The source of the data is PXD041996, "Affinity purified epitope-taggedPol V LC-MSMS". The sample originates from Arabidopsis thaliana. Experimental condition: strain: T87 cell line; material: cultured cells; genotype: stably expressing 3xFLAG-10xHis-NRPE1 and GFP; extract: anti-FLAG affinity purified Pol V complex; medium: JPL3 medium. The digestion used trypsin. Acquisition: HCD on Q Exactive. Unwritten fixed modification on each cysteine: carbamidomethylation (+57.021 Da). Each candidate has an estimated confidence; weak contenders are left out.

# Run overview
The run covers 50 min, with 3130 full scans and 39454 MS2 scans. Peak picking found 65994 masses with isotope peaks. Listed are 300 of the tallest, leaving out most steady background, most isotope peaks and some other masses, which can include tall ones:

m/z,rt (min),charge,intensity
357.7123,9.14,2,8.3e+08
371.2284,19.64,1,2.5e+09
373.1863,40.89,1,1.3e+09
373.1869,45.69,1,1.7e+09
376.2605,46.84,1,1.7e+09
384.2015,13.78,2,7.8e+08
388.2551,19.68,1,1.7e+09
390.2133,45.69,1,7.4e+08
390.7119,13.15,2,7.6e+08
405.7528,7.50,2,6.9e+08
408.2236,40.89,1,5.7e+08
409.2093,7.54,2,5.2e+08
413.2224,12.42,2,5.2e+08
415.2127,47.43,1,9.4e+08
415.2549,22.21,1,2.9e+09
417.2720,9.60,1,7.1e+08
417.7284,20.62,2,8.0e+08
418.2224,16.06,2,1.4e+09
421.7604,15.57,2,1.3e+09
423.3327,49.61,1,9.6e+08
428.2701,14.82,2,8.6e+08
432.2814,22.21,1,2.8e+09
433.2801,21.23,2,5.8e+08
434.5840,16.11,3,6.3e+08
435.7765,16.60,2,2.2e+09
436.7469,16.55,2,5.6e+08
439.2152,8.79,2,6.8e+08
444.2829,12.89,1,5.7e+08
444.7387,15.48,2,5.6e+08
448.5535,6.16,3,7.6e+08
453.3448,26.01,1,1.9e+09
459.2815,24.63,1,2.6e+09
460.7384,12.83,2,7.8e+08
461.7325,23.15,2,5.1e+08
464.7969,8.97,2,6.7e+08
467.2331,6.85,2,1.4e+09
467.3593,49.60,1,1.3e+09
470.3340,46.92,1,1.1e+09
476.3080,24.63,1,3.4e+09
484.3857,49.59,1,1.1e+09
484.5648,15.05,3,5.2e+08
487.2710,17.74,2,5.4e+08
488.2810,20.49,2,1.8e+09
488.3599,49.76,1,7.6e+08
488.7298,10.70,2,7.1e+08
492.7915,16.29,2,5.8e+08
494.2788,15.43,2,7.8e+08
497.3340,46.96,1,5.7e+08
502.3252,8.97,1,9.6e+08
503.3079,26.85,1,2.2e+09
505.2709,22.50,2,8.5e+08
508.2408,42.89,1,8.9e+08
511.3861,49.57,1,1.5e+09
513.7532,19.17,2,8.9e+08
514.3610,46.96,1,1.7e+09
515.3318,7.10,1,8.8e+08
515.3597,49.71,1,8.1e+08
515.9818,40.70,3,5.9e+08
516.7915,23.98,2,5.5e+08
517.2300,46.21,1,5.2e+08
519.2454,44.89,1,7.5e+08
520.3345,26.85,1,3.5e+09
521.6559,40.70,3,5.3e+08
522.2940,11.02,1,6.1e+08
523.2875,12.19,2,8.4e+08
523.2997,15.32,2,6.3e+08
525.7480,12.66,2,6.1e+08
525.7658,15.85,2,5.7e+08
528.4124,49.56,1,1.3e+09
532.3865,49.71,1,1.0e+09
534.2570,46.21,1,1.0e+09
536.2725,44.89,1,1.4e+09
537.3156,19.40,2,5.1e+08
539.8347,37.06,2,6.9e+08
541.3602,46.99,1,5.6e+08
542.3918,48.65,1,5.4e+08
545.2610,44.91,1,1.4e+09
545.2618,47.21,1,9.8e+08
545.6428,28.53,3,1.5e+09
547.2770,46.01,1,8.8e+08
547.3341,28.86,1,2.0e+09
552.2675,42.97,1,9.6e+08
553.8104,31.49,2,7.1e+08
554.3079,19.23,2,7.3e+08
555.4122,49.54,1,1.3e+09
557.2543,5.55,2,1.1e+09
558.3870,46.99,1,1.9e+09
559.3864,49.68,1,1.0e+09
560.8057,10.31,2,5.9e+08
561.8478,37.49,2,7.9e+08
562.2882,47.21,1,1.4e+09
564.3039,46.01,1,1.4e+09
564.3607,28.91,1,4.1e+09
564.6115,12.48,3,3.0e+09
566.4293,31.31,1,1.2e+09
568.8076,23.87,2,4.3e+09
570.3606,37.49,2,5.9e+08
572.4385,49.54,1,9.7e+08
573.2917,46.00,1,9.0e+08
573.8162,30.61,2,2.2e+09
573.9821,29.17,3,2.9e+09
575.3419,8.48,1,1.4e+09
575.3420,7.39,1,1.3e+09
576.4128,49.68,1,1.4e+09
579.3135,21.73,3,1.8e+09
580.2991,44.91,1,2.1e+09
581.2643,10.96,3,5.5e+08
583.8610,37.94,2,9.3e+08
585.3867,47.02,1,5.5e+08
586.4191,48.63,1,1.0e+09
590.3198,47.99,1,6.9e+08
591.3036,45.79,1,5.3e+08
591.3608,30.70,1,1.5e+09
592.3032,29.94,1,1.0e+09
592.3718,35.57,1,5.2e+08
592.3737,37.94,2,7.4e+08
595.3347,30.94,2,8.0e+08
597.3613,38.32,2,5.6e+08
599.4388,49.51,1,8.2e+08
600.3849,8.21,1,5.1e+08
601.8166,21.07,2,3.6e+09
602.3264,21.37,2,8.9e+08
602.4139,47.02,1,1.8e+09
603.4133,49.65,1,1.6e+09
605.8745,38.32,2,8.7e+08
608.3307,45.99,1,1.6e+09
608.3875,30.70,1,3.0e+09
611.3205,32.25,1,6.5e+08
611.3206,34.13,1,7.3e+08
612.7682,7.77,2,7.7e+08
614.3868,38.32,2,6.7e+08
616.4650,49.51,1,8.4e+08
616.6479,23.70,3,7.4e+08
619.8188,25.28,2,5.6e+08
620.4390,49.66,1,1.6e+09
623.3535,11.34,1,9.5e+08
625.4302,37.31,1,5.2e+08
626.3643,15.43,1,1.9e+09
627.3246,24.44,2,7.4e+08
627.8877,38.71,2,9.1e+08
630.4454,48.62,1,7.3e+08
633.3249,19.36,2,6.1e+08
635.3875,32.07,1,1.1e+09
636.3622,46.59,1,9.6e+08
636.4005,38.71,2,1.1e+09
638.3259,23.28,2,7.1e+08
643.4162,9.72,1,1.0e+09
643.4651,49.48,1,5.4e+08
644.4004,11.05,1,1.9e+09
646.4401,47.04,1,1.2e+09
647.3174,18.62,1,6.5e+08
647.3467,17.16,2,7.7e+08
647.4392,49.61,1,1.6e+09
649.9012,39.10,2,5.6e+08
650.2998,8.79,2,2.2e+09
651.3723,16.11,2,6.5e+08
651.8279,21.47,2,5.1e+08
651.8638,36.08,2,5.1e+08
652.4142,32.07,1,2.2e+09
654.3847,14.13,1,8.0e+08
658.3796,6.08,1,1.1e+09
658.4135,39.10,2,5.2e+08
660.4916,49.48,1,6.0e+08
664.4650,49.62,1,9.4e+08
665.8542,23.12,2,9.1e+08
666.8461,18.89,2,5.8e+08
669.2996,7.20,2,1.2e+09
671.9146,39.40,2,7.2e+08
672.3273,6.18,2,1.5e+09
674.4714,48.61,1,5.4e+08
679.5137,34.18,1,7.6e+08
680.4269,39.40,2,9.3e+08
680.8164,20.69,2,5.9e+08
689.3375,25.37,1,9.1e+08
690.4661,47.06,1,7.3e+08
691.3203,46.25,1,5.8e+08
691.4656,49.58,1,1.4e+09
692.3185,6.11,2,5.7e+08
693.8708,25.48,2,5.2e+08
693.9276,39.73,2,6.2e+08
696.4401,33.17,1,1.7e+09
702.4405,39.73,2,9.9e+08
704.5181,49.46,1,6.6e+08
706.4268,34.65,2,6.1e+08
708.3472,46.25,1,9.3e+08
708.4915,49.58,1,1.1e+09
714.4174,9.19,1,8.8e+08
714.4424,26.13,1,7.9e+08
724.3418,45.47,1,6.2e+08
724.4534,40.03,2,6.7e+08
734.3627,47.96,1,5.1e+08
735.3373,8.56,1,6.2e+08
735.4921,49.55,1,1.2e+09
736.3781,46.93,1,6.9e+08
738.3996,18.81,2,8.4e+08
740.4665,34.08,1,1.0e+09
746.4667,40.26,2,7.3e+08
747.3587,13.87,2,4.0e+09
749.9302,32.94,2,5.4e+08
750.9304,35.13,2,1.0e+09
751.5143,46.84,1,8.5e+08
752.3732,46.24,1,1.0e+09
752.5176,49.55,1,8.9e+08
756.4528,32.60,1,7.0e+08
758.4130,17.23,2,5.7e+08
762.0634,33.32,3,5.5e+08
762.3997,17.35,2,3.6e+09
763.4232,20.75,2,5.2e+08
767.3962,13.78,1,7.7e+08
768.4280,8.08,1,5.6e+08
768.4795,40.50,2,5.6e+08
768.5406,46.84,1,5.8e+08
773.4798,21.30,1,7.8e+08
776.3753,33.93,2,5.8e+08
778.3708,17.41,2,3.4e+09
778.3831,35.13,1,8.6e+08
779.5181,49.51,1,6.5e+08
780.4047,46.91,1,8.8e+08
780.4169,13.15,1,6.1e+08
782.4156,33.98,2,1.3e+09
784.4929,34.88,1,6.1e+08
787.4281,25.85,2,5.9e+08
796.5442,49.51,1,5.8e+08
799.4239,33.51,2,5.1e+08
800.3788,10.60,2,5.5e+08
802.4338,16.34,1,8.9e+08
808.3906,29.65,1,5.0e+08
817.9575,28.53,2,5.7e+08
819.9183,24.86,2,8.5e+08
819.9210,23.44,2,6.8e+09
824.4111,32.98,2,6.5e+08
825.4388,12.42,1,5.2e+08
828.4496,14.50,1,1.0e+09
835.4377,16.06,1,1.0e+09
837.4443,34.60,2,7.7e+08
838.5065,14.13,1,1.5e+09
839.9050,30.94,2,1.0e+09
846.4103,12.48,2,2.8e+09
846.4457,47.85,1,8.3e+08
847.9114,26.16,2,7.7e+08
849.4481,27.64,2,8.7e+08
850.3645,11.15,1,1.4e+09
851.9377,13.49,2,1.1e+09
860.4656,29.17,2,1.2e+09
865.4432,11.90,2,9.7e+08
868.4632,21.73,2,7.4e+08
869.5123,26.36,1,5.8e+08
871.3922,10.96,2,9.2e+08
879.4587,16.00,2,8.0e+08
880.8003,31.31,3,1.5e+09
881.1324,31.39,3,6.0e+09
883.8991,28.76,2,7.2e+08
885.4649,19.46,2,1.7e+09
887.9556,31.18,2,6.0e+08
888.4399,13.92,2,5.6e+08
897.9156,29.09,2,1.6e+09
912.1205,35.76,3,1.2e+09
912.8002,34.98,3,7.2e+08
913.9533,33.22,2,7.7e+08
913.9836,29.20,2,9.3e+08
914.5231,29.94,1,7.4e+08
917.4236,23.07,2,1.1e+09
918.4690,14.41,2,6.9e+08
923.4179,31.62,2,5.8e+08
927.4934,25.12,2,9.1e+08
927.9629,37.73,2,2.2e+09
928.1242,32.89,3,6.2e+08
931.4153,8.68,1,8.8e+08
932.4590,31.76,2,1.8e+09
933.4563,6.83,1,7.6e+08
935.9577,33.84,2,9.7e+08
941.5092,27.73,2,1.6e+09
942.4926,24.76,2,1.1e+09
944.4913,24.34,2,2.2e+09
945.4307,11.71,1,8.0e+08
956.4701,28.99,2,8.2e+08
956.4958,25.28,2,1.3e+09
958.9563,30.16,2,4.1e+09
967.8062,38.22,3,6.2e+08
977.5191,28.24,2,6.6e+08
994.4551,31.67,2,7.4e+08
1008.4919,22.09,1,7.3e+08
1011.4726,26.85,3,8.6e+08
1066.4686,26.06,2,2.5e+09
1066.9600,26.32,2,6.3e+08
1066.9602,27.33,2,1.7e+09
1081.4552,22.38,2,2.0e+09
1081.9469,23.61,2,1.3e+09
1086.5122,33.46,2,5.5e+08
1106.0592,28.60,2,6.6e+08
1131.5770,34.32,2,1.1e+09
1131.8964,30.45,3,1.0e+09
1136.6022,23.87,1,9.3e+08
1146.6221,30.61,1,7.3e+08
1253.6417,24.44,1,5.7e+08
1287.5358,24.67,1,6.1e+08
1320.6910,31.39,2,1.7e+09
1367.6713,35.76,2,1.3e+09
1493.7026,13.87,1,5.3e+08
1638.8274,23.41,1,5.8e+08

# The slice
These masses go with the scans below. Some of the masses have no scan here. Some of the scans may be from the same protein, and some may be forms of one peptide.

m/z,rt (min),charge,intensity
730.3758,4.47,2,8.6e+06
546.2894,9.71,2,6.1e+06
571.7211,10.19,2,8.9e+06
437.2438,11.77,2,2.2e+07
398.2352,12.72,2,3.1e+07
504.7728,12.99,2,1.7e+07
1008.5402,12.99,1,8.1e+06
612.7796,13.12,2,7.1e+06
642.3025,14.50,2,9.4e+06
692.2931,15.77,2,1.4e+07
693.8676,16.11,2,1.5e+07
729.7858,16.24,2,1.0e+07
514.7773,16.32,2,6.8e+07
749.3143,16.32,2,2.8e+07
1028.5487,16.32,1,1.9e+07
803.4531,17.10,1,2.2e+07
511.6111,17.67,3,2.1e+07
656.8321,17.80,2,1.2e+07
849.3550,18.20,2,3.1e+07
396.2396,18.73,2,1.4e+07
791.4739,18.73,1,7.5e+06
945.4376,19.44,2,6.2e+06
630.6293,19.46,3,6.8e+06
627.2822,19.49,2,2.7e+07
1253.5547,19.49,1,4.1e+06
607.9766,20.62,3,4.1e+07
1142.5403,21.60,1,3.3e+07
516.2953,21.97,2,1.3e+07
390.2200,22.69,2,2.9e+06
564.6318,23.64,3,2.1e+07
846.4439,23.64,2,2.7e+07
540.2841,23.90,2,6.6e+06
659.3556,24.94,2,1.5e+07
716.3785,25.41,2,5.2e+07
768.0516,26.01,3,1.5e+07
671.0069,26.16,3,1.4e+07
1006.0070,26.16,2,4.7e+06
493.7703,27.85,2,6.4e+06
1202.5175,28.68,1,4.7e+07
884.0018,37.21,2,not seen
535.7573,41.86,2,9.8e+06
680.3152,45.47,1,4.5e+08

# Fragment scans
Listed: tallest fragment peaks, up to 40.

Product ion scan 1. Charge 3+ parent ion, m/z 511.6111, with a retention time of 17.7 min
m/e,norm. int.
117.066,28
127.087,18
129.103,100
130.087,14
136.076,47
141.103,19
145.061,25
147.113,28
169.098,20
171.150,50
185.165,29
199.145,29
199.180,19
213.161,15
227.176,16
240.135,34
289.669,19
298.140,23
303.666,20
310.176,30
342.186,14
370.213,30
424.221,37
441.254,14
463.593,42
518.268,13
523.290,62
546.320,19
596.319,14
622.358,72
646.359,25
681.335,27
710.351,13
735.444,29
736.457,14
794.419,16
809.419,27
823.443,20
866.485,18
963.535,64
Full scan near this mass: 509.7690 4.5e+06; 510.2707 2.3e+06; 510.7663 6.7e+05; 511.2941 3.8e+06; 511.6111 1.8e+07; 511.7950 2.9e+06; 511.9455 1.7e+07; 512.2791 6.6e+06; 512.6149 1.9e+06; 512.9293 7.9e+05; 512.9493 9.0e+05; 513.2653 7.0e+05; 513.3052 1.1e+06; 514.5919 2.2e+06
Interpreted peaks:
147.113 y1 +K
310.176 y2 +Y
424.221 y3 +N
523.290 y4 +V
622.358 y5 +V
735.444 y6 +I
866.485 y7 +M
963.535 y8 +P
546.320 y9(2+) +K
646.359 y11(2+) +AE
463.593 y12(3+) +P
145.061 b2 +SG
129.103 y1-H2O
130.087 y1-NH3
117.066 a2
141.103 int(PA-CO)
169.098 int(PA)
171.150 int(VV-CO)
185.165 int(IV-CO)
199.145 int(VV)
213.161 int(IV)
298.140 int(PAE)
342.186 int(PMI)
441.254 int(PMIV)
136.076 imm. Y
Likeliest peptide: SGPAEKPMIVVNYK
Match confidence: near certain
Other contenders: nothing close

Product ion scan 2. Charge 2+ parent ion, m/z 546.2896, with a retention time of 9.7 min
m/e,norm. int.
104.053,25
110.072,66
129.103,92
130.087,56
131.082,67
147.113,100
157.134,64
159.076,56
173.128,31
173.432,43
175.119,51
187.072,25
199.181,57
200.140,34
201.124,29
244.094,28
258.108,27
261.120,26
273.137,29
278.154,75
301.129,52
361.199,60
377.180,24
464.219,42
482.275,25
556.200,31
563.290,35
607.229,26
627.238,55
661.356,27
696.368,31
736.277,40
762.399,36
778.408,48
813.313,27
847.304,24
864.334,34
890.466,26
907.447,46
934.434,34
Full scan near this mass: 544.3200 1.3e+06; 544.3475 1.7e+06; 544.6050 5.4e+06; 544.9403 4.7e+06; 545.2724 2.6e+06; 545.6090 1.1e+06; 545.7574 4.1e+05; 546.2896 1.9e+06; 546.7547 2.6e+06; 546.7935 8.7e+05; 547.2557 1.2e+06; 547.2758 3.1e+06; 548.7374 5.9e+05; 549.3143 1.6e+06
Interpreted peaks:
175.119 y1 +R
361.199 y7(2+)
778.408 y8 +G
907.447 y9 +E
157.134 a2
Likeliest peptide: ALEGTSSTVAR
Match confidence: likely
Other contenders: nothing close

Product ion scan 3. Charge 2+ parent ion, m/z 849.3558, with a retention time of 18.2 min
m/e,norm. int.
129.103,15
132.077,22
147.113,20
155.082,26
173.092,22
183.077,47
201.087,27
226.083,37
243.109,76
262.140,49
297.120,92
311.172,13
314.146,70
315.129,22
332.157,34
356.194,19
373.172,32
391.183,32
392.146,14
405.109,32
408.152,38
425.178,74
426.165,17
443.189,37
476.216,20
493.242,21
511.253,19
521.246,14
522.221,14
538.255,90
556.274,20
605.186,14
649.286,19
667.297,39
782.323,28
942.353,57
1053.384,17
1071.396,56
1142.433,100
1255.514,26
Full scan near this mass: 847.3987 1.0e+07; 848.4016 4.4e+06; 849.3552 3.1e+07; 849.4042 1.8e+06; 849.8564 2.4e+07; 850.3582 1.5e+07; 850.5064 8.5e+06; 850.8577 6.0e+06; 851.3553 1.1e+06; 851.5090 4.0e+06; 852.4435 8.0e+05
Interpreted peaks:
147.113 y1 +K
262.140 y2 +D
391.183 y3 +E
538.255 y4 +F
667.297 y5 +E
782.323 y6 +D
942.353 y7 +C
1071.396 y8 +E
1142.433 y9 +A
1255.514 y10 +L
201.087 b2 +EA
315.129 b3 +N
443.189 b4 +Q
556.274 b5 +L
129.103 y1-H2O
373.172 y3-H2O
649.286 y5-H2O
1053.384 y8-H2O
183.077 b2-H2O
297.120 b3-H2O
425.178 b4-H2O
426.165 b4-NH3
173.092 a2
243.109 int(NQ)
314.146 int(ANQ)
356.194 int(NQL)
392.146 int(DEF)
405.109 int(ECD)
Likeliest peptide: EANQLAECDEFEDK
Match confidence: near certain
Other contenders: nothing close

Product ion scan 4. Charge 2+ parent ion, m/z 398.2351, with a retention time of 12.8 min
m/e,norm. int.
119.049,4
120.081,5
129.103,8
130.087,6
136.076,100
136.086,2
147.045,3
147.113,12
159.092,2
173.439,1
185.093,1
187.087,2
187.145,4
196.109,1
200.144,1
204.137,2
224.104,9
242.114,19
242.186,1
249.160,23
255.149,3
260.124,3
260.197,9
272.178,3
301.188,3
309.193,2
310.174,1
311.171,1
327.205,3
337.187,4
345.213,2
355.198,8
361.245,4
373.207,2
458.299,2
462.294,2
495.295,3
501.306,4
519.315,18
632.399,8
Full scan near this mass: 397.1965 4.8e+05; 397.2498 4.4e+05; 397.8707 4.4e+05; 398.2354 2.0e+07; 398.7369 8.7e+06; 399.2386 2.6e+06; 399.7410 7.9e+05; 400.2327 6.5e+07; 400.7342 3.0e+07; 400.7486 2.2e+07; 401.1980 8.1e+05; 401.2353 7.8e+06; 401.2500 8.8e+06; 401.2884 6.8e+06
Interpreted peaks:
147.113 y1 +K
260.197 y2 +I
361.245 y3 +T
462.294 y4 +T
519.315 y5 +G
632.399 y6 +L
129.103 y1-H2O
130.087 y1-NH3
242.186 y2-H2O
501.306 y5-H2O
249.160 a2
242.114 int(GTT-H2O)
260.124 int(GTT)
373.207 int(LGTT)
136.076 imm. Y
Likeliest peptide: YLGTTIK
Match confidence: near certain
Other contenders: nothing close

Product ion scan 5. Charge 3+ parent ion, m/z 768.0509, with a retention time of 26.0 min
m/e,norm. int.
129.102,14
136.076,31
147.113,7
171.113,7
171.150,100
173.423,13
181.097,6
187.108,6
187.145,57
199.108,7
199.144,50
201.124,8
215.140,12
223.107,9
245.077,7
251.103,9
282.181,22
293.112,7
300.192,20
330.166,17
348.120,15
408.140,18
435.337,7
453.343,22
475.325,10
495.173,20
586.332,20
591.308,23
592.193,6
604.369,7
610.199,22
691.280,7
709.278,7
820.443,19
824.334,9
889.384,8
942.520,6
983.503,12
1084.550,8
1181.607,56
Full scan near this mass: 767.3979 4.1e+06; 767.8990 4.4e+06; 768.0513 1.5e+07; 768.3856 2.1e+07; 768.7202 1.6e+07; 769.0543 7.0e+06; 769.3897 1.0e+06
Interpreted peaks:
147.113 y1 +K
475.325 y4 +SLK
604.369 y5 +E
820.443 y7 +SE
983.503 y8 +Y
1084.550 y9 +T
1181.607 y10 +P
591.308 y10(2+)
199.144 b2 +VV
300.192 b3 +T
129.102 y1-H2O
282.181 b3-H2O
171.150 a2
171.113 int(PT-CO)
181.097 int(PT-H2O)
187.145 int(TI-CO)
199.108 int(PT)
201.124 int(VT)
215.140 int(TI)
223.107 int(SY-CO)
245.077 int(ED)
251.103 int(SY)
293.112 int(YE)
330.166 int(TID)
408.140 int(YED)
495.173 int(DSYE)
136.076 imm. Y
Likeliest peptide: VVTIDSYEDVPTYSEESLKK
Match confidence: very likely
Other contenders: nothing close

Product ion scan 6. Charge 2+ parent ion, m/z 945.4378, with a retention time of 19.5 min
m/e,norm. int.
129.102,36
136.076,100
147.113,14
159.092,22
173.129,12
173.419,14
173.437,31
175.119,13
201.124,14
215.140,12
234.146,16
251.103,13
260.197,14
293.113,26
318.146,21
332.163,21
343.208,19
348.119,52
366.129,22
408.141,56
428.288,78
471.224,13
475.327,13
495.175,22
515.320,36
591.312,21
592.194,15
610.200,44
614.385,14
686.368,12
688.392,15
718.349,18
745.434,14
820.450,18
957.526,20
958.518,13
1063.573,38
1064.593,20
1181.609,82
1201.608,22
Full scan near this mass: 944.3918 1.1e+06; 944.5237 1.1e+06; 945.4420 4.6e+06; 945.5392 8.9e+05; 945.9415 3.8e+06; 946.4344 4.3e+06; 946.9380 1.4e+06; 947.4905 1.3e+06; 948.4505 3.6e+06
Relative to scan 5, the neutral mass is about 412.27 Da lighter. The peaks in common include scan 5's y1, y4, y7, y10 and y10(2+).
Interpreted peaks:
147.113 y1 +K
475.327 y4 +SLK
820.450 y7 +SEE
1181.609 y10 +PTY
591.312 y10(2+)
366.129 b3 +DSY
495.175 b4 +E
610.200 b5 +D
129.102 y1-H2O
348.119 b3-H2O
592.194 b5-H2O
408.141 int(YED)
136.076 imm. Y
Likeliest peptide: DSYEDVPTYSEESLKK
Match confidence: very likely
Other contenders: nothing close

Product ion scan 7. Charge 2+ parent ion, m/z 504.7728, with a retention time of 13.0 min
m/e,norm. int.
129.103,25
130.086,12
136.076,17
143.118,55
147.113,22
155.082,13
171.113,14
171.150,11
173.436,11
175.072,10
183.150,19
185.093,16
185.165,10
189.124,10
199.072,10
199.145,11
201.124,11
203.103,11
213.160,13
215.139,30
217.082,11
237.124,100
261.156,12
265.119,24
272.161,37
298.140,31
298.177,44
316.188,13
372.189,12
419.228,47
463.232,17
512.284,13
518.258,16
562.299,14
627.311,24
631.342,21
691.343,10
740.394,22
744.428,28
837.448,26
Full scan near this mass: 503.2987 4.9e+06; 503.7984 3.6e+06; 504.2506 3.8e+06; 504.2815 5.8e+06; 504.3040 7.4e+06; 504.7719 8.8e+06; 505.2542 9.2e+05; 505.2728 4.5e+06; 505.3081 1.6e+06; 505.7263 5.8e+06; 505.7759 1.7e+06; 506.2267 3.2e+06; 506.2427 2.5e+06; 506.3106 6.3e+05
Interpreted peaks:
147.113 y1 +K
261.156 y2 +N
518.258 y4 +EQ
631.342 y5 +I
744.428 y6 +L
265.119 b2 +TY
129.103 y1-H2O
130.086 y1-NH3
372.189 y3-NH3
237.124 a2
136.076 imm. Y
Likeliest peptide: TYLIEQNK
Match confidence: near certain
Other contenders: nothing close

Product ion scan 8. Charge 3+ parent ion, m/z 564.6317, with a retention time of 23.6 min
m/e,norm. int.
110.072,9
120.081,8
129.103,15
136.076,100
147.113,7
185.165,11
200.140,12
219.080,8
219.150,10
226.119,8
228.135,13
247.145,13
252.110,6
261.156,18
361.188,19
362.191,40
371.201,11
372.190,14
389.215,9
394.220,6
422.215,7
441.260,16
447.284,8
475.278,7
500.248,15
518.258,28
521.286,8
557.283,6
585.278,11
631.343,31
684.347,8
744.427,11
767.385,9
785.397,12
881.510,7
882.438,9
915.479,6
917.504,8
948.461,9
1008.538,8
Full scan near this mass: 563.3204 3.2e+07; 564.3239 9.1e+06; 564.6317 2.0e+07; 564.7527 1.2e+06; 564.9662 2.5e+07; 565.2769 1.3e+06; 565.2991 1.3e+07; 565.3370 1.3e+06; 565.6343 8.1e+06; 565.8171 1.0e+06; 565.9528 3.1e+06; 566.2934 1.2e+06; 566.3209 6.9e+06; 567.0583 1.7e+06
Relative to scan 7, the neutral mass is about 683.34 Da heavier. The peaks in common include that scan's y1, y2, y4, y5 and y6. Moved by the same mass: that scan's b2 to 948.461 (b8 here).
Interpreted peaks:
147.113 y1 +K
261.156 y2 +N
389.215 y3 +Q
518.258 y4 +E
631.343 y5 +I
744.427 y6 +L
1008.538 y8 +TY
585.278 b5
684.347 b6 +V
785.397 b7 +T
948.461 b8 +Y
129.103 y1-H2O
372.190 y3-NH3
500.248 y4-H2O
767.385 b7-H2O
557.283 a5
200.140 int(LN-CO)
228.135 int(LN)
252.110 int(NH)
422.215 int(GLNH)
110.072 imm. H
136.076 imm. Y
Likeliest peptide: YGLNHVTYLIEQNK
Match confidence: near certain
Other contenders: nothing close

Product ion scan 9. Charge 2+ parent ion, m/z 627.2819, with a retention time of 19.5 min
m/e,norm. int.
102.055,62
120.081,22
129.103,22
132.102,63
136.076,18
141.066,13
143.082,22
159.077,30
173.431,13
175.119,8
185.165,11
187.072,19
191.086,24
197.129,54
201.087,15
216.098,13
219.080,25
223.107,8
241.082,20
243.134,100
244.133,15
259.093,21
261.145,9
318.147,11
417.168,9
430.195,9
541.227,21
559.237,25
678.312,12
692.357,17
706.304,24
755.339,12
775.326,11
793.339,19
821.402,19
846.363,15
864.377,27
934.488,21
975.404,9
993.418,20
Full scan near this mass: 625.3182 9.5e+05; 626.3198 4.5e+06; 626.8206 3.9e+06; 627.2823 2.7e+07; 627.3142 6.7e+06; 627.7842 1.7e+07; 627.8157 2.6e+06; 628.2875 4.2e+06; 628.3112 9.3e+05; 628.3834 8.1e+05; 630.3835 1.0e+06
Interpreted peaks:
132.102 y1 +I
261.145 y2 +E
187.072 b2 +GE
430.195 b4 +DK
559.237 b5 +E
706.304 b6 +F
793.339 b7 +S
864.377 b8 +A
993.418 b9 +E
243.134 y2-H2O
541.227 b5-H2O
775.326 b7-H2O
846.363 b8-H2O
975.404 b9-H2O
159.077 a2
678.312 a6
201.087 int(AE)
241.082 int(EE-H2O)
259.093 int(EE)
102.055 imm. E
120.081 imm. F
Likeliest peptide: GEDKEFSAEEI
Match confidence: near certain
Other contenders: nothing close

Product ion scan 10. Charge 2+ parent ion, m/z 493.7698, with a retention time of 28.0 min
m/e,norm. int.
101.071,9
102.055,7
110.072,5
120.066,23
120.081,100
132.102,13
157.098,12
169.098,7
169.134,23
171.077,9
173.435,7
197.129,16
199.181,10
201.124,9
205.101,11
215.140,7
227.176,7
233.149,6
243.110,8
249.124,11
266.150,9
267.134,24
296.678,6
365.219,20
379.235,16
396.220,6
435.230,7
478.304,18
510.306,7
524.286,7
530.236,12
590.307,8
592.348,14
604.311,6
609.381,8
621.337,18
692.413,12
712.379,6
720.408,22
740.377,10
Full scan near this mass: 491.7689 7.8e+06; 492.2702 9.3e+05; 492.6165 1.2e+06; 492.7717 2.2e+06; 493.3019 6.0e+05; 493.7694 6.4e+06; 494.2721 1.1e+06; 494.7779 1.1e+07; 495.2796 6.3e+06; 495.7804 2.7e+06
Interpreted peaks:
120.066 y1 +T
267.134 y2 +F
197.129 b2 +VP
365.219 b4 +PA
478.304 b5 +L
592.348 b6 +N
720.408 b7 +Q
102.055 y1-H2O
249.124 y2-H2O
604.311 y5-H2O
169.134 a2
692.413 a7
169.098 int(PA)
243.110 int(NQ)
266.150 int(PPA)
379.235 int(PPAL)
524.286 int(PALNQ)
621.337 int(PPALNQ)
101.071 imm. Q
120.081 imm. F
Likeliest peptide: VPPALNQFT
Match confidence: near certain
Other contenders: nothing close

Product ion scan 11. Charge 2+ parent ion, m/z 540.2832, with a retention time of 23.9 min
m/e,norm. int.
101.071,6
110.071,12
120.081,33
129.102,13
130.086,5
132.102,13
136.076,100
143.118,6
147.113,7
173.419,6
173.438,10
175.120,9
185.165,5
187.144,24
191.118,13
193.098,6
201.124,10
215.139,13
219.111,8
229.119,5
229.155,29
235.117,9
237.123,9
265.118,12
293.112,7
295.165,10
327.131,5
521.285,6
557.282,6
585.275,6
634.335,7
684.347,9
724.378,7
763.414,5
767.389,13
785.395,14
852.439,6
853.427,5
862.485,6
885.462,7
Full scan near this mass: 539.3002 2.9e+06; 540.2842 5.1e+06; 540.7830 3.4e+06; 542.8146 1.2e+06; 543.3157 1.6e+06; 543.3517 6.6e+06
Compared with scan 8, this peptide measures about 612.32 Da lighter. The peaks in common include that scan's b5, b6 and b7. Moved by the same mass: scan 8's y6 to 132.102 (y1 here).
Interpreted peaks:
132.102 y1 +L
295.165 y2 +Y
585.275 b5
684.347 b6 +V
785.395 b7 +T
767.389 b7-H2O
193.098 a2
557.282 a5
110.071 imm. H
136.076 imm. Y
Likeliest peptide: YGLNHVTYL
Match confidence: near certain
Other contenders: nothing close

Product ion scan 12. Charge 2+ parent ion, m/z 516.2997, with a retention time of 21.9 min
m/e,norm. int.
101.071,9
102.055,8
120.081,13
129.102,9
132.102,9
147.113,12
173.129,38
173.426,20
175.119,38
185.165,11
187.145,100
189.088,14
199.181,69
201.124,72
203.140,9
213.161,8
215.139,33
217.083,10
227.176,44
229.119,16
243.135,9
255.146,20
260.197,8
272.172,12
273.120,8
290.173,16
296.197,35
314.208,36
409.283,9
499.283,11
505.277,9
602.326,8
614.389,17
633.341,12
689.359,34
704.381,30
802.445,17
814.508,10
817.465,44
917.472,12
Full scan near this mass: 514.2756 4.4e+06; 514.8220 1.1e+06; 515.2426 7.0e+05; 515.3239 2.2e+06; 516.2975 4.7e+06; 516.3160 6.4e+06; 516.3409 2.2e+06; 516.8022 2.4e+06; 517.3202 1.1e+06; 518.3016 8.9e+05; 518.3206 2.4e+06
Interpreted peaks:
147.113 y1 +K
260.197 y2 +L
633.341 y5 +NCV
704.381 y6 +A
817.465 y7 +L
215.139 b2 +TL
129.102 y1-H2O
187.145 a2
Likeliest peptide: TLLANCVLK
Match confidence: very likely
Other contenders: nothing close

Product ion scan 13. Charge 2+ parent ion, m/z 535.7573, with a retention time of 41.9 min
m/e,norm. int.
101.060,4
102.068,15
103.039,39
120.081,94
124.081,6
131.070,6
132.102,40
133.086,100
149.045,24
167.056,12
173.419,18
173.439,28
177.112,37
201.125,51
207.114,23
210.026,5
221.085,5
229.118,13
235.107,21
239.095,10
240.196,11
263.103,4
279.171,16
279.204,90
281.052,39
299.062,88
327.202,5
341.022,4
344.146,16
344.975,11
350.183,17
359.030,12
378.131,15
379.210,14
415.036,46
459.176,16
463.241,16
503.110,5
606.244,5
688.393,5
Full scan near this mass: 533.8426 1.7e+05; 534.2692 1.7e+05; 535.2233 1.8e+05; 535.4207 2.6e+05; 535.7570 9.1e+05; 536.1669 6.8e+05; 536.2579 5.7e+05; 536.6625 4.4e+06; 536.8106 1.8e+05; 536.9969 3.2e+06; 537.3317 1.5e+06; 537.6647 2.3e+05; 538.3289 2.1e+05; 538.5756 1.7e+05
Interpreted peaks:
132.102 y1 +I
279.171 y2 +F
229.118 b2 +DL
344.146 b3 +D
459.176 b4 +D
606.244 b5 +F
201.125 a2
378.131 int(DDF)
120.081 imm. F
Likeliest peptide: DLDDFVSFI
Match confidence: very likely
Other contenders: nothing close

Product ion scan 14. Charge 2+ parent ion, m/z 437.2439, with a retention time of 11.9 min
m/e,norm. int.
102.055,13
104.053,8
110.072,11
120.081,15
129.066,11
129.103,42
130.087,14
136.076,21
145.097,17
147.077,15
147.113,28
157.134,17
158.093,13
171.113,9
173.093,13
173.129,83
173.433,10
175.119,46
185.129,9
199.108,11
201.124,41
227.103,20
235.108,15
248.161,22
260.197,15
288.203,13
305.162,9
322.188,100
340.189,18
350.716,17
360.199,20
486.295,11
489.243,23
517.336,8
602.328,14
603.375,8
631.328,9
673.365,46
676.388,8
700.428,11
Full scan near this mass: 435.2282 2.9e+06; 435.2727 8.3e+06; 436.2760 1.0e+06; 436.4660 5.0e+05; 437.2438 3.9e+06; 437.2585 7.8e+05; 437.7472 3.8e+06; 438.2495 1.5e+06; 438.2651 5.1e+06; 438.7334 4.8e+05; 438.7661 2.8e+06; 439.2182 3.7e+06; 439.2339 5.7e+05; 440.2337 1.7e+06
Interpreted peaks:
175.119 y1 +R
360.199 y4 +AGG
489.243 y5 +E
602.328 y6 +I
673.365 y7 +A
201.124 b2 +SI
158.093 y1-NH3
173.129 a2
102.055 imm. E
Likeliest peptide: SIAIEAGGR
Match confidence: near certain
Other contenders: nothing close

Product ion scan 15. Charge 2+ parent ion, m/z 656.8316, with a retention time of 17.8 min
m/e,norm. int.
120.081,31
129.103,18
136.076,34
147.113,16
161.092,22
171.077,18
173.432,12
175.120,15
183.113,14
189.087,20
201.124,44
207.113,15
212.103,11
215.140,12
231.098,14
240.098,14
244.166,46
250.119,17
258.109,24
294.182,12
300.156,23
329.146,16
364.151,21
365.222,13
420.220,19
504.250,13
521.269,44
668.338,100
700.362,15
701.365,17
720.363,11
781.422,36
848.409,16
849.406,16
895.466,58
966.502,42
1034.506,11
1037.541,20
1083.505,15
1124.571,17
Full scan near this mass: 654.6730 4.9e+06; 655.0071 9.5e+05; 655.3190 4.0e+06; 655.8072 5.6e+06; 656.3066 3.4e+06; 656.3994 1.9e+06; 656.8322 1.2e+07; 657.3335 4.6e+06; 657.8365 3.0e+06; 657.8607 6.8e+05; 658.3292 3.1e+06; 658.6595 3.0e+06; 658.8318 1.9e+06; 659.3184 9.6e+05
Interpreted peaks:
175.120 y1 +R
420.220 y4 +GST
521.269 y5 +T
668.338 y6 +F
781.422 y7 +L
895.466 y8 +N
966.502 y9 +A
1037.541 y10 +A
1124.571 y11 +S
189.087 b2 +TS
171.077 b2-H2O
258.109 b3-H2O
329.146 b4-H2O
161.092 a2
120.081 imm. F
Likeliest peptide: TSSAANLFTGSTR
Match confidence: near certain
Other contenders: nothing close

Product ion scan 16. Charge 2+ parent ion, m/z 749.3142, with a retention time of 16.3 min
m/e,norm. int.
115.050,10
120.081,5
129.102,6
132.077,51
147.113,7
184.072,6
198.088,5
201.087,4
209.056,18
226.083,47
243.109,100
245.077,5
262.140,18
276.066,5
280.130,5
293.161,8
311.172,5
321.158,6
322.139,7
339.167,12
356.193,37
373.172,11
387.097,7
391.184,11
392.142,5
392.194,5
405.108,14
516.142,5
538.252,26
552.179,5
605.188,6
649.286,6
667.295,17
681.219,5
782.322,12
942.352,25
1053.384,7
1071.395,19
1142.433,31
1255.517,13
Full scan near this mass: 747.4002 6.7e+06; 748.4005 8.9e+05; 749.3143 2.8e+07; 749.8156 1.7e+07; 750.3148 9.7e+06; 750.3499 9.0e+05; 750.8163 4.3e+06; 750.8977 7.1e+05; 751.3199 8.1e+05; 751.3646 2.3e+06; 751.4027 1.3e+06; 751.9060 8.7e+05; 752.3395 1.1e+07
Against scan 3, this peptide measures about 200.08 Da lighter. Recurring here: that scan's y3, y4, y5, y6, y7, y8, y9 and y10. Moved by the same mass: scan 3's b4 to 243.109 (b2 here), b5 to 356.193 (b3 here).
Interpreted peaks:
147.113 y1 +K
262.140 y2 +D
391.184 y3 +E
538.252 y4 +F
667.295 y5 +E
782.322 y6 +D
942.352 y7 +C
1071.395 y8 +E
1142.433 y9 +A
1255.517 y10 +L
243.109 b2 +NQ
356.193 b3 +L
129.102 y1-H2O
373.172 y3-H2O
649.286 y5-H2O
1053.384 y8-H2O
226.083 b2-NH3
339.167 b3-NH3
201.087 int(AE)
245.077 int(DE)
276.066 int(CD)
387.097 int(ECD-H2O)
405.108 int(ECD)
552.179 int(CDEF)
120.081 imm. F
Likeliest peptide: NQLAECDEFEDK
Match confidence: near certain
Other contenders: nothing close

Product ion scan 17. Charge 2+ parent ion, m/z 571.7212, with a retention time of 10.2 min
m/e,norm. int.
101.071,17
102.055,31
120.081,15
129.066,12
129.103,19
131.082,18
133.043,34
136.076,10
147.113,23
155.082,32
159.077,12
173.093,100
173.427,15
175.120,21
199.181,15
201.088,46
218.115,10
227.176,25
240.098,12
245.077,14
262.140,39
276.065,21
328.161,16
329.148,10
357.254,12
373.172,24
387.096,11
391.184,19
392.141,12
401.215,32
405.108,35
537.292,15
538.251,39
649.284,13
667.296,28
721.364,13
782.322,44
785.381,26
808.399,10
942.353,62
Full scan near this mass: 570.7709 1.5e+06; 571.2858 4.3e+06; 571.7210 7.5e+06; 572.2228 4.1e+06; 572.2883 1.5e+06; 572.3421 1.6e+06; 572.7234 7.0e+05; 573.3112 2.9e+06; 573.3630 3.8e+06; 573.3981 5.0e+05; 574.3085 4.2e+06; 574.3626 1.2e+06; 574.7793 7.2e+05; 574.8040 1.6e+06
Relative to scan 16, the neutral mass is about 355.19 Da lighter. Recurring here: scan 16's y1, y2, y3, y4, y5, y6 and y7.
Interpreted peaks:
147.113 y1 +K
262.140 y2 +D
391.184 y3 +E
538.251 y4 +F
667.296 y5 +E
782.322 y6 +D
942.353 y7 +C
201.088 b2 +AE
129.103 y1-H2O
373.172 y3-H2O
649.284 y5-H2O
173.093 a2
245.077 int(DE)
276.065 int(CD)
387.096 int(ECD-H2O)
405.108 int(ECD)
102.055 imm. E
120.081 imm. F
133.043 imm. C(cam)
Likeliest peptide: AECDEFEDK
Match confidence: near certain
Other contenders: nothing close

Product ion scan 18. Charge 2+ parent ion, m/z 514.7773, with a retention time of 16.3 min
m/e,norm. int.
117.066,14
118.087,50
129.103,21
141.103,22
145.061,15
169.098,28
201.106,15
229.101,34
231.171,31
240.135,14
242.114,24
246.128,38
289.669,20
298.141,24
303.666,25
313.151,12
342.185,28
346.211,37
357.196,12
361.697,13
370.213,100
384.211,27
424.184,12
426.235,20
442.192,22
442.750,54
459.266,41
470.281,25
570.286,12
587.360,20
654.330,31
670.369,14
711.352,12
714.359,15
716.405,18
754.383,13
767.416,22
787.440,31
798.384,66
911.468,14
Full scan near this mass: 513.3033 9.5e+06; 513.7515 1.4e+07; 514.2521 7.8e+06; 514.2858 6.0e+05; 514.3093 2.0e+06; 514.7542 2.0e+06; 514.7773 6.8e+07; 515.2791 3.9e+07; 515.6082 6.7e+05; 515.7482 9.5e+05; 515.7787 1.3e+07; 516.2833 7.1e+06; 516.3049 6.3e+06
Compared with scan 1, the neutral mass is about 504.27 Da lighter. Shared peaks include scan 1's b2. Shifted by that mass: scan 1's y5 to 118.087 (y1 here), y6 to 231.171 (y2 here), y8 to 459.266 (y4 here).
Interpreted peaks:
118.087 y1 +V
231.171 y2 +I
459.266 y4 +PM
587.360 y5 +K
716.405 y6 +E
787.440 y7 +A
442.750 y8(2+) +P
145.061 b2 +SG
242.114 b3 +P
313.151 b4 +A
442.192 b5 +E
570.286 b6 +K
798.384 b8 +PM
911.468 b9 +I
424.184 b5-H2O
117.066 a2
141.103 int(PA-CO)
169.098 int(PA)
201.106 int(PM-CO)
229.101 int(PM)
298.141 int(PAE)
342.185 int(PMI)
357.196 int(KPM)
426.235 int(PAEK)
470.281 int(KPMI)
654.330 int(PAEKPM)
Likeliest peptide: SGPAEKPMIV
Match confidence: near certain
Other contenders: nothing close

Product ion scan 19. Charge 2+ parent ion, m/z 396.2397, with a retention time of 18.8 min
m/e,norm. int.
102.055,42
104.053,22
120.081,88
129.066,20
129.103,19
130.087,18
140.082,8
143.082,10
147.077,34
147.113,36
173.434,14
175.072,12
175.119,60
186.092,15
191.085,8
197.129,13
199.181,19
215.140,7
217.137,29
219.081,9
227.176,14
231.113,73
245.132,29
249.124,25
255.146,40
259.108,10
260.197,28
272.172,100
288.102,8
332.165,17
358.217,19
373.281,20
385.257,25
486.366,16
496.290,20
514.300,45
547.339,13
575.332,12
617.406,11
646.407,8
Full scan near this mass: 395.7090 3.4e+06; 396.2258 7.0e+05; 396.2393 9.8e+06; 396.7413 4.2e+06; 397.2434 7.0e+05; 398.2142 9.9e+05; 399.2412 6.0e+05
Interpreted peaks:
147.113 y1 +K
260.197 y2 +I
373.281 y3 +L
486.366 y4 +I
617.406 y5 +M
175.072 b2 +SS
129.103 y1-H2O
130.087 y1-NH3
288.102 b3-H2O
147.077 a2
332.165 int(SMI)
358.217 int(MIL)
104.053 imm. M
Likeliest peptide: SSMILIK
Match confidence: near certain
Other contenders: nothing close

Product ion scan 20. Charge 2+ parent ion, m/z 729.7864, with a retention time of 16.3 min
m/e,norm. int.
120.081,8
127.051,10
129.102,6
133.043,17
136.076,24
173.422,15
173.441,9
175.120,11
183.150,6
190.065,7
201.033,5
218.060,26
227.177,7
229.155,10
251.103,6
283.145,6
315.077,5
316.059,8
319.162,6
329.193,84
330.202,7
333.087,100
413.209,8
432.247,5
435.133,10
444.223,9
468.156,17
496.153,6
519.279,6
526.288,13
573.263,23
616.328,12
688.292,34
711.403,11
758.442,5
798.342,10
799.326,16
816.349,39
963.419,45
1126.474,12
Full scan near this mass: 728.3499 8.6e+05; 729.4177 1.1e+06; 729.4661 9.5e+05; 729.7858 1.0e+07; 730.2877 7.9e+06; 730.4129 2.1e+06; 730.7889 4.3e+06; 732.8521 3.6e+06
Interpreted peaks:
175.120 y1 +R
329.193 y3 +GP
444.223 y4 +D
573.263 y5 +E
688.292 y6 +D
816.349 y7 +Q
963.419 y8 +F
1126.474 y9 +Y
218.060 b2 +CG
333.087 b3 +D
496.153 b4 +Y
798.342 y7-H2O
799.326 y7-NH3
315.077 b3-H2O
133.043 a1
190.065 a2
468.156 a4
120.081 imm. F
136.076 imm. Y
Likeliest peptide: CGDYFQDEDGPR
Match confidence: near certain
Other contenders: nothing close

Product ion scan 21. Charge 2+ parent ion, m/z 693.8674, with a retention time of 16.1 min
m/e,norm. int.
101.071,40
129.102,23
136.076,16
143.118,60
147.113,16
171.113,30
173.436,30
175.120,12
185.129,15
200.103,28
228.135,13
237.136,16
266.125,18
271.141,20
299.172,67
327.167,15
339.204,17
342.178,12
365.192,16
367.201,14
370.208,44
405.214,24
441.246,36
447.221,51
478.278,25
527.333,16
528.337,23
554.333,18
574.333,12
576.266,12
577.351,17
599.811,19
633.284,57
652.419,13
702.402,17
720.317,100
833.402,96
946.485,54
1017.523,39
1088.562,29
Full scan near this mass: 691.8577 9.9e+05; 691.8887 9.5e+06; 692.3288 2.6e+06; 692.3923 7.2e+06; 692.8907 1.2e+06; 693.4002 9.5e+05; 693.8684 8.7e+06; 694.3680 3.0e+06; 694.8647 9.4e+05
Interpreted peaks:
147.113 y1 +K
447.221 y4 +GNE
576.266 y5 +E
633.284 y6 +G
720.317 y7 +S
833.402 y8 +L
946.485 y9 +I
1017.523 y10 +A
1088.562 y11 +A
171.113 b2 +AV
299.172 b3 +Q
370.208 b4 +A
441.246 b5 +A
554.333 b6 +I
129.102 y1-H2O
599.811 y12-H2O(2+)
143.118 a2
185.129 int(AI)
200.103 int(QA)
228.135 int(VQ)
271.141 int(QAA)
101.071 imm. Q
Likeliest peptide: AVQAAILSGEGNEK
Match confidence: near certain
Other contenders: nothing close

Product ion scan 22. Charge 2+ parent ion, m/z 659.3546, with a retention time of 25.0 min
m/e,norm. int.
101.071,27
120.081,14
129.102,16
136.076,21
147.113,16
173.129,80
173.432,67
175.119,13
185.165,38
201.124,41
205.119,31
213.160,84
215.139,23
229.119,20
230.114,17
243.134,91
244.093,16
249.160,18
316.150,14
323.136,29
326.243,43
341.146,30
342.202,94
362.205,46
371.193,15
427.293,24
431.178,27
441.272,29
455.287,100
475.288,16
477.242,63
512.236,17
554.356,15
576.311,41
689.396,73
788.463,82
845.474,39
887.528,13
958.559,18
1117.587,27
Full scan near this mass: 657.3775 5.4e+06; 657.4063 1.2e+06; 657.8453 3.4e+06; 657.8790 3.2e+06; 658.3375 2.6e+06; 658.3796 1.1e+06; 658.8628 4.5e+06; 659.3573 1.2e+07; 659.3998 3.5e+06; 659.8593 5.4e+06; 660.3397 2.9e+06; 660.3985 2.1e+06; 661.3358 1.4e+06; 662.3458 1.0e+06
Interpreted peaks:
175.119 y1 +R
477.242 y5
576.311 y6 +V
689.396 y7 +L
788.463 y8 +V
887.528 y9 +V
1117.587 y11 +DD
201.124 b2 +SI
316.150 b3 +D
431.178 b4 +D
512.236 b5-H2O
173.129 a2
Likeliest peptide: SIDDVVLVGGSTR
Match confidence: near certain
Other contenders: nothing close

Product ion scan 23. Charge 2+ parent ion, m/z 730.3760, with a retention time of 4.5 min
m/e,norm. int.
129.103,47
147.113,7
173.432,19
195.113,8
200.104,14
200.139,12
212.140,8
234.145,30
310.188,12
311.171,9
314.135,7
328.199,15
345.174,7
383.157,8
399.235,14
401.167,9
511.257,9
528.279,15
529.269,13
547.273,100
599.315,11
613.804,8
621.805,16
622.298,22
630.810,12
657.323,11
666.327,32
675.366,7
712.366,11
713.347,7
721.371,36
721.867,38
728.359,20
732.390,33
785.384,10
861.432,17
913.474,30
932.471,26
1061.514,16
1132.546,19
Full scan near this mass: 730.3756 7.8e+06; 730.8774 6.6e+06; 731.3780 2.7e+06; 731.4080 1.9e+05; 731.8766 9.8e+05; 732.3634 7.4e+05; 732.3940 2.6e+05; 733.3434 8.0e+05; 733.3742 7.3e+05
Interpreted peaks:
147.113 y1 +K
234.145 y2 +S
547.273 y5 +PSE
675.366 y6 +K
732.390 y7 +G
861.432 y8 +E
932.471 y9 +A
1061.514 y10 +E
1132.546 y11 +A
630.810 y12(2+) +Q
666.327 y13(2+) +A
200.139 b2 +KA
328.199 b3 +Q
399.235 b4 +A
528.279 b5 +E
599.315 b6 +A
728.359 b7 +E
785.384 b8 +G
913.474 b9 +K
613.804 b12(2+) +PSE
657.323 b13(2+) +S
129.103 y1-H2O
345.174 y3-H2O
621.805 y12-H2O(2+)
622.298 y12-NH3(2+)
310.188 b3-H2O
311.171 b3-NH3
511.257 b5-NH3
721.371 parent-H2O(2+)
721.867 parent-NH3(2+)
200.104 int(AQ)
314.135 int(PSE)
401.167 int(AEAE)
Likeliest peptide: KAQAEAEGKPSESK
Match confidence: near certain
Other contenders: nothing close

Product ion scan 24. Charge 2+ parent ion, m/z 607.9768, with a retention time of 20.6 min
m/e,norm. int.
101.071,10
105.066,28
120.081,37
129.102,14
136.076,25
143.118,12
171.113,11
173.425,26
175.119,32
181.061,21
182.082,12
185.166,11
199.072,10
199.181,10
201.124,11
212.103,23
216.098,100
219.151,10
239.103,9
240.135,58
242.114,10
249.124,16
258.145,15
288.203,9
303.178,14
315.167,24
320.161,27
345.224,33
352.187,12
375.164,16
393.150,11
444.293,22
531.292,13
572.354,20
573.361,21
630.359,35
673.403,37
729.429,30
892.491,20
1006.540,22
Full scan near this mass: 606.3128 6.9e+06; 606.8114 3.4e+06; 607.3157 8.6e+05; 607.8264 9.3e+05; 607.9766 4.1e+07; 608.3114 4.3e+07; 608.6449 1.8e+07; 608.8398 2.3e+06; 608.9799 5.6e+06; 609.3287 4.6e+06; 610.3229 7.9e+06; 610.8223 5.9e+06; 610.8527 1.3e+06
Interpreted peaks: -
Likeliest peptide: unknown
Several fragments fit a peptide of similar m/z: SQVFSTAADNQTQVGIR, charge 3, m/z 607.98; its peaks: y1 175.119, b2 216.098, y2 288.203, b3 315.167, y3 345.224, y4 444.293, y5 572.354, y6 673.403

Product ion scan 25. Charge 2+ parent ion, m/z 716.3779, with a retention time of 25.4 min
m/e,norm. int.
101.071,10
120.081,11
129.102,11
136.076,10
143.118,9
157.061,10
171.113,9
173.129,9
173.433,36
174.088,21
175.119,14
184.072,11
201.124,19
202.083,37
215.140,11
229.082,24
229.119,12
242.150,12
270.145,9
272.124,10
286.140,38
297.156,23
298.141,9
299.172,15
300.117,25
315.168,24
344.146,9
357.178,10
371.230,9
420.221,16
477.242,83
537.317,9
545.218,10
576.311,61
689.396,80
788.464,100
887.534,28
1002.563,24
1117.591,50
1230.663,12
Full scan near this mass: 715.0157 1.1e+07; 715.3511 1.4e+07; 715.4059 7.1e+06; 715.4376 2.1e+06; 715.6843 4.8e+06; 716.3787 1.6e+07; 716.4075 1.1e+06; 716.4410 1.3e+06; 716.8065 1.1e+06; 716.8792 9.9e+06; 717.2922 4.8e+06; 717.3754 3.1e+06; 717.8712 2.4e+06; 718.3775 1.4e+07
Compared with scan 22, this peptide measures about 114.05 Da heavier. Recurring here: scan 22's y1, y5, y6, y7, y8, y9 and y11. Moved by the same mass: scan 22's b2 to 315.168 (b3 here), b4 to 545.218 (b5 here).
Interpreted peaks:
175.119 y1 +R
420.221 y4 +GST
477.242 y5 +G
576.311 y6 +V
689.396 y7 +L
788.464 y8 +V
887.534 y9 +V
1002.563 y10 +D
1117.591 y11 +D
1230.663 y12 +I
202.083 b2 +NS
315.168 b3 +I
545.218 b5 +DD
184.072 b2-H2O
297.156 b3-H2O
298.141 b3-NH3
174.088 a2
173.129 int(SI-CO)
201.124 int(SI)
229.119 int(ID)
344.146 int(IDD)
Likeliest peptide: NSIDDVVLVGGSTR
Match confidence: near certain
Other contenders: nothing close

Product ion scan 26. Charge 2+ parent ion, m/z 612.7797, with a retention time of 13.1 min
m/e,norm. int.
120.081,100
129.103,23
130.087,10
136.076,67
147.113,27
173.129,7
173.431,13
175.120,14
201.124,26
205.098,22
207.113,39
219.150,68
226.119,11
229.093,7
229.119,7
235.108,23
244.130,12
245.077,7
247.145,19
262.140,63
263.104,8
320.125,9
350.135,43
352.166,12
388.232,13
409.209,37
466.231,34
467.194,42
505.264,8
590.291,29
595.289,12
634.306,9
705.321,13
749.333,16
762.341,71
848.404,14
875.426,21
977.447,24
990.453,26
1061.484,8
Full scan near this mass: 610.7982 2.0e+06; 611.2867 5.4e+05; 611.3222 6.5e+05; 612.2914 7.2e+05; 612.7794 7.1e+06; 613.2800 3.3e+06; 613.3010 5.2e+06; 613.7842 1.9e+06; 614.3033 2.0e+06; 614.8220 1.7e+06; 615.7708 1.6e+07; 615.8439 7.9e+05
Interpreted peaks:
175.120 y1 +R
388.232 y3 +NV
590.291 y5 +SD
705.321 y6 +D
762.341 y7 +G
875.426 y8 +I
990.453 y9 +D
1061.484 y10 +A
235.108 b2 +YA
350.135 b3 +D
207.113 a2
136.076 imm. Y
Likeliest peptide: YADIGDSDNVR
Match confidence: near certain
Other contenders: nothing close

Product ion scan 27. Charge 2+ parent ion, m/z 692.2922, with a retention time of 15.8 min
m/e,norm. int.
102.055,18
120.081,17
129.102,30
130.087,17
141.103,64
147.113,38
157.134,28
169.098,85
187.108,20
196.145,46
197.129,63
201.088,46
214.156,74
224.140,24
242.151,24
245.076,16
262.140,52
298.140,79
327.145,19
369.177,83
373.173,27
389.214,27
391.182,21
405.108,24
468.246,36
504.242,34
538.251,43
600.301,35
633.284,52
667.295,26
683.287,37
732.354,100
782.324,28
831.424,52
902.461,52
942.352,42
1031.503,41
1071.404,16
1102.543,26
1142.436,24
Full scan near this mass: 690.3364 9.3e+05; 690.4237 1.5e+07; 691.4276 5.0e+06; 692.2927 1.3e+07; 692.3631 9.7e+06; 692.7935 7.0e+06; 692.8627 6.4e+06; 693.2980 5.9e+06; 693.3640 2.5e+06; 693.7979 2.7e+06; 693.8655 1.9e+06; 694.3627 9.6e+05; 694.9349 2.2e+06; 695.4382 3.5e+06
Compared with scan 16, the neutral mass is about 114.04 Da lighter. Shared peaks include scan 16's y2, y3, y4, y5, y6, y7, y8 and y9. Shifted by that mass: that scan's b3 to 242.151 (b2 here).
Interpreted peaks:
147.113 y1 +K
262.140 y2 +D
391.182 y3 +E
538.251 y4 +F
667.295 y5 +E
782.324 y6 +D
942.352 y7 +C
1071.404 y8 +E
1142.436 y9 +A
242.151 b2 +QL
129.102 y1-H2O
130.087 y1-NH3
373.173 y3-H2O
224.140 b2-H2O
214.156 a2
683.287 parent-H2O(2+)
405.108 int(ECD)
102.055 imm. E
120.081 imm. F
Likeliest peptide: QLAECDEFEDK
Match confidence: near certain
Other contenders: nothing close

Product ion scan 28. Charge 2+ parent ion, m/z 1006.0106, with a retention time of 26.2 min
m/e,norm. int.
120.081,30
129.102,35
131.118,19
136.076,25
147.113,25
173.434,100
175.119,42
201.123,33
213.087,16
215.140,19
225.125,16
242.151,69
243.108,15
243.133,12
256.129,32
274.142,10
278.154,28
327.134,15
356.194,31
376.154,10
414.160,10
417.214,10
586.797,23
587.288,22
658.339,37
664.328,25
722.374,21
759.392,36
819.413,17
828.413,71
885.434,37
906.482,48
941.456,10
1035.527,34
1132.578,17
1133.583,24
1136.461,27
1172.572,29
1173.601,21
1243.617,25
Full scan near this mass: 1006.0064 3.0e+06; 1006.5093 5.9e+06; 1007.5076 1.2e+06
Interpreted peaks:
175.119 y1 +R
906.482 y8
1035.527 y9 +E
586.797 y10(2+) +H
1243.617 y11 +A
722.374 y13(2+) +SI
828.413 y15(2+) +PD
885.434 y16(2+) +N
242.151 b2 +IQ
356.194 b3 +N
819.413 y15-H2O(2+)
225.125 b2-NH3
201.123 int(SI)
213.087 int(PD)
243.108 int(QN)
327.134 int(NPD)
414.160 int(NPDS)
120.081 imm. F
Likeliest peptide: IQNPDSIAHEFTGLQANR
Match confidence: very likely
Other contenders: nothing close

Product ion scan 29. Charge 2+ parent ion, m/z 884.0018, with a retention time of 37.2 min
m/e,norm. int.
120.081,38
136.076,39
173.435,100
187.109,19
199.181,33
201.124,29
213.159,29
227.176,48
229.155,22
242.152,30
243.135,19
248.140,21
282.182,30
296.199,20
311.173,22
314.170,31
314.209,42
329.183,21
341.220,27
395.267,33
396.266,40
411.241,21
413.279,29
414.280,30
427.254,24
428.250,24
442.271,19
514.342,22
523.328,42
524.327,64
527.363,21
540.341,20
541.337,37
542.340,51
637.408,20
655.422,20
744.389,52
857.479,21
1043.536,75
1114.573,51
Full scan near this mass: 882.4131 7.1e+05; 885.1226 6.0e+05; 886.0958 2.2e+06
Interpreted peaks:
744.389 y6
857.479 y7 +L
1043.536 y9 +GE
1114.573 y10 +A
227.176 b2 +LL
540.341 b5 +LEA
199.181 a2
242.152 int(LAG)
314.170 int(LEA)
427.254 int(LLEA)
Likeliest peptide: LLLEALAGELPEETIR
Match confidence: very likely
Other contenders: nothing close

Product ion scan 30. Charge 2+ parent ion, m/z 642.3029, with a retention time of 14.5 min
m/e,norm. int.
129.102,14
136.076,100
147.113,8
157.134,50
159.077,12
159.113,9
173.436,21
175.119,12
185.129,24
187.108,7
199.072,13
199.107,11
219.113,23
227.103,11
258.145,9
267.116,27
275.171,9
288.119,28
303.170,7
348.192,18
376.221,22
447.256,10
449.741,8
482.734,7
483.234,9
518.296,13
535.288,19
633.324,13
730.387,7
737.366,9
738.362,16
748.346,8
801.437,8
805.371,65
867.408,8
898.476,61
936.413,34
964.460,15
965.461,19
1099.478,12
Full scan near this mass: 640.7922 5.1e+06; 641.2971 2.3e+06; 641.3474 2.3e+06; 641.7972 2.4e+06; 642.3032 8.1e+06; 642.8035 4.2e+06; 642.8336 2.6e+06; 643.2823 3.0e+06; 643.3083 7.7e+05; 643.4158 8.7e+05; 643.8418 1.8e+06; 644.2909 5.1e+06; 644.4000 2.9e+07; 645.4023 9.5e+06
Interpreted peaks:
147.113 y1 +K
275.171 y2 +Q
376.221 y3 +T
447.256 y4 +A
518.296 y5 +A
633.324 y6 +D
748.346 y7 +D
805.371 y8 +G
936.413 y9 +M
1099.478 y10 +Y
185.129 b2 +AL
348.192 b3 +Y
129.102 y1-H2O
258.145 y2-NH3
157.134 a2
136.076 imm. Y
Likeliest peptide: ALYMGDDAATQK
Match confidence: near certain
Other contenders: nothing close

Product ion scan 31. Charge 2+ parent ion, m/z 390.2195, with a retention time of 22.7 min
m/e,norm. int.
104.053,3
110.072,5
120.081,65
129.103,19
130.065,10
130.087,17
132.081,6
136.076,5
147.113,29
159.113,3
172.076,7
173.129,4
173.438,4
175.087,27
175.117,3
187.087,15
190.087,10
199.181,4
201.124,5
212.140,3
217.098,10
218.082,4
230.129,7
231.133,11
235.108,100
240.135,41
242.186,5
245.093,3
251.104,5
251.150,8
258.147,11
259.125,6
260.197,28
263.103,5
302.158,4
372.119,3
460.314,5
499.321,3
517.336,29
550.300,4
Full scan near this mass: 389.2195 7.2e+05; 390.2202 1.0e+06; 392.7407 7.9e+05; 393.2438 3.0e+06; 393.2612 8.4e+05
Interpreted peaks:
147.113 y1 +K
260.197 y2 +I
460.314 y4 +SI
517.336 y5 +G
263.103 b2 +DF
129.103 y1-H2O
130.087 y1-NH3
242.186 y2-H2O
499.321 y5-H2O
245.093 b2-H2O
235.108 a2
173.129 int(SI-CO)
201.124 int(SI)
240.135 int(GSI-H2O)
258.147 int(GSI)
120.081 imm. F
Likeliest peptide: DFGSIIK
Match confidence: very likely
Other contenders: nothing close

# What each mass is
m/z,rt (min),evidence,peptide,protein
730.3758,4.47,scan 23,KAQAEAEGKPSESK,RPL7AA
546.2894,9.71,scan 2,ALEGTSSTVAR (uncertain),"hypothetical protein (A0A7G2EPU5), if the peptide is right"
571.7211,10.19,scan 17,AECDEFEDK,HSP70-3
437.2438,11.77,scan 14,SIAIEAGGR,RD21A
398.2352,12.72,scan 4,YLGTTIK,HSP70-3
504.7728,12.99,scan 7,TYLIEQNK,RPL7AA (or a close relative)
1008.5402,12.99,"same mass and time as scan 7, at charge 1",TYLIEQNK,RPL7AA (or a close relative)
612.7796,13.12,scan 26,YADIGDSDNVR,At3g15590
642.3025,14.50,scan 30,ALYMGDDAATQK,hypothetical protein (A0A7G2EPU5)
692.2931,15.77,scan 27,QLAECDEFEDK,HSP70-3
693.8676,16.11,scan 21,AVQAAILSGEGNEK,HSP70-3 (or a close relative)
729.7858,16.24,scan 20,CGDYFQDEDGPR,PTP1
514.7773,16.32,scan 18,SGPAEKPMIV,HSP70-3
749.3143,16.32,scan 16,NQLAECDEFEDK,HSP70-3
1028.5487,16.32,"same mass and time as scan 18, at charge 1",SGPAEKPMIV,HSP70-3
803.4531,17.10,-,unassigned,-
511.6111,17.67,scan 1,SGPAEKPMIVVNYK,HSP70-3
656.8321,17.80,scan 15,TSSAANLFTGSTR,PTP1
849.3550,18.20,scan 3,EANQLAECDEFEDK,HSP70-3
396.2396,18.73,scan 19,SSMILIK,HSP70-3 (or a close relative)
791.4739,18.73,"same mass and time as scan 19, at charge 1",SSMILIK,HSP70-3 (or a close relative)
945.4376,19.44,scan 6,DSYEDVPTYSEESLKK,RD21A
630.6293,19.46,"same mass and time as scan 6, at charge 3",DSYEDVPTYSEESLKK,RD21A
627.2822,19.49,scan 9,GEDKEFSAEEI,HSP70-3
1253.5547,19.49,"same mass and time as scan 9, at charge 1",GEDKEFSAEEI,HSP70-3
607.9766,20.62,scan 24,unassigned,-
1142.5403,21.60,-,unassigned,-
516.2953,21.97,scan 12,TLLANCVLK,At3g15590
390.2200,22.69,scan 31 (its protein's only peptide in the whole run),DFGSIIK,Serine/threonine-protein kinase PRP4 homolog (A0A5S9XH86) (rests on one peptide)
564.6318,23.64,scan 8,YGLNHVTYLIEQNK,RPL7AA (or a close relative)
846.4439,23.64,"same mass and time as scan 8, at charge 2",YGLNHVTYLIEQNK,RPL7AA (or a close relative)
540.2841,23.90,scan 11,YGLNHVTYL,RPL7AA (or a close relative)
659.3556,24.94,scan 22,SIDDVVLVGGSTR,HSP70-3
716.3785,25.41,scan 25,NSIDDVVLVGGSTR,HSP70-3
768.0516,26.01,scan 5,VVTIDSYEDVPTYSEESLKK,RD21A
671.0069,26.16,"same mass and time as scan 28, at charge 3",IQNPDSIAHEFTGLQANR,PTP1
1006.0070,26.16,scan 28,IQNPDSIAHEFTGLQANR,PTP1
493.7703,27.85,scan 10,VPPALNQFT,RPL7AA (or a close relative)
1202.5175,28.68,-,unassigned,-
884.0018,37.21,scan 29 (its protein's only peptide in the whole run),LLLEALAGELPEETIR,MO2 (rests on one peptide)
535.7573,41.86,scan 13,DLDDFVSFI,PDIL2-1
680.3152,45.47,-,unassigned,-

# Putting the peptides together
- Scans 1, 3, 4, 9, 16, 17, 18, 19, 21, 22, 25 and 27: 12 peptides of Heat shock 70 kDa protein 3 (HSP70-3, O65719). These scans cover residues 99-130, 138-144, 335-348, 380-393 and 588-601 of its 649 residues. 2 of the peptides could also come from a close relative.
- Scans 5, 6 and 14: 3 peptides of Cysteine proteinase RD21A (RD21A, P43297). These scans cover residues 242-261 and 269-277 of its 462 residues.
- Scans 7, 8, 10, 11 and 23: 5 peptides of Large ribosomal subunit protein eL8z (RPL7AA, P49692). These scans cover residues 68-76, 109-122 and 129-142 of its 257 residues. 4 of the peptides could also come from a close relative.
- Scans 12 and 26: 2 peptides of Pentatricopeptide repeat-containing protein At3g15590, mitochondrial (At3g15590, Q9LRP6). These scans cover residues 247-255 and 391-401 of its 610 residues.
- Scans 15, 20 and 28: 3 peptides of Protein-tyrosine-phosphatase PTP1 (PTP1, O82656). These scans cover residues 6-18, 52-69 and 175-186 of its 340 residues.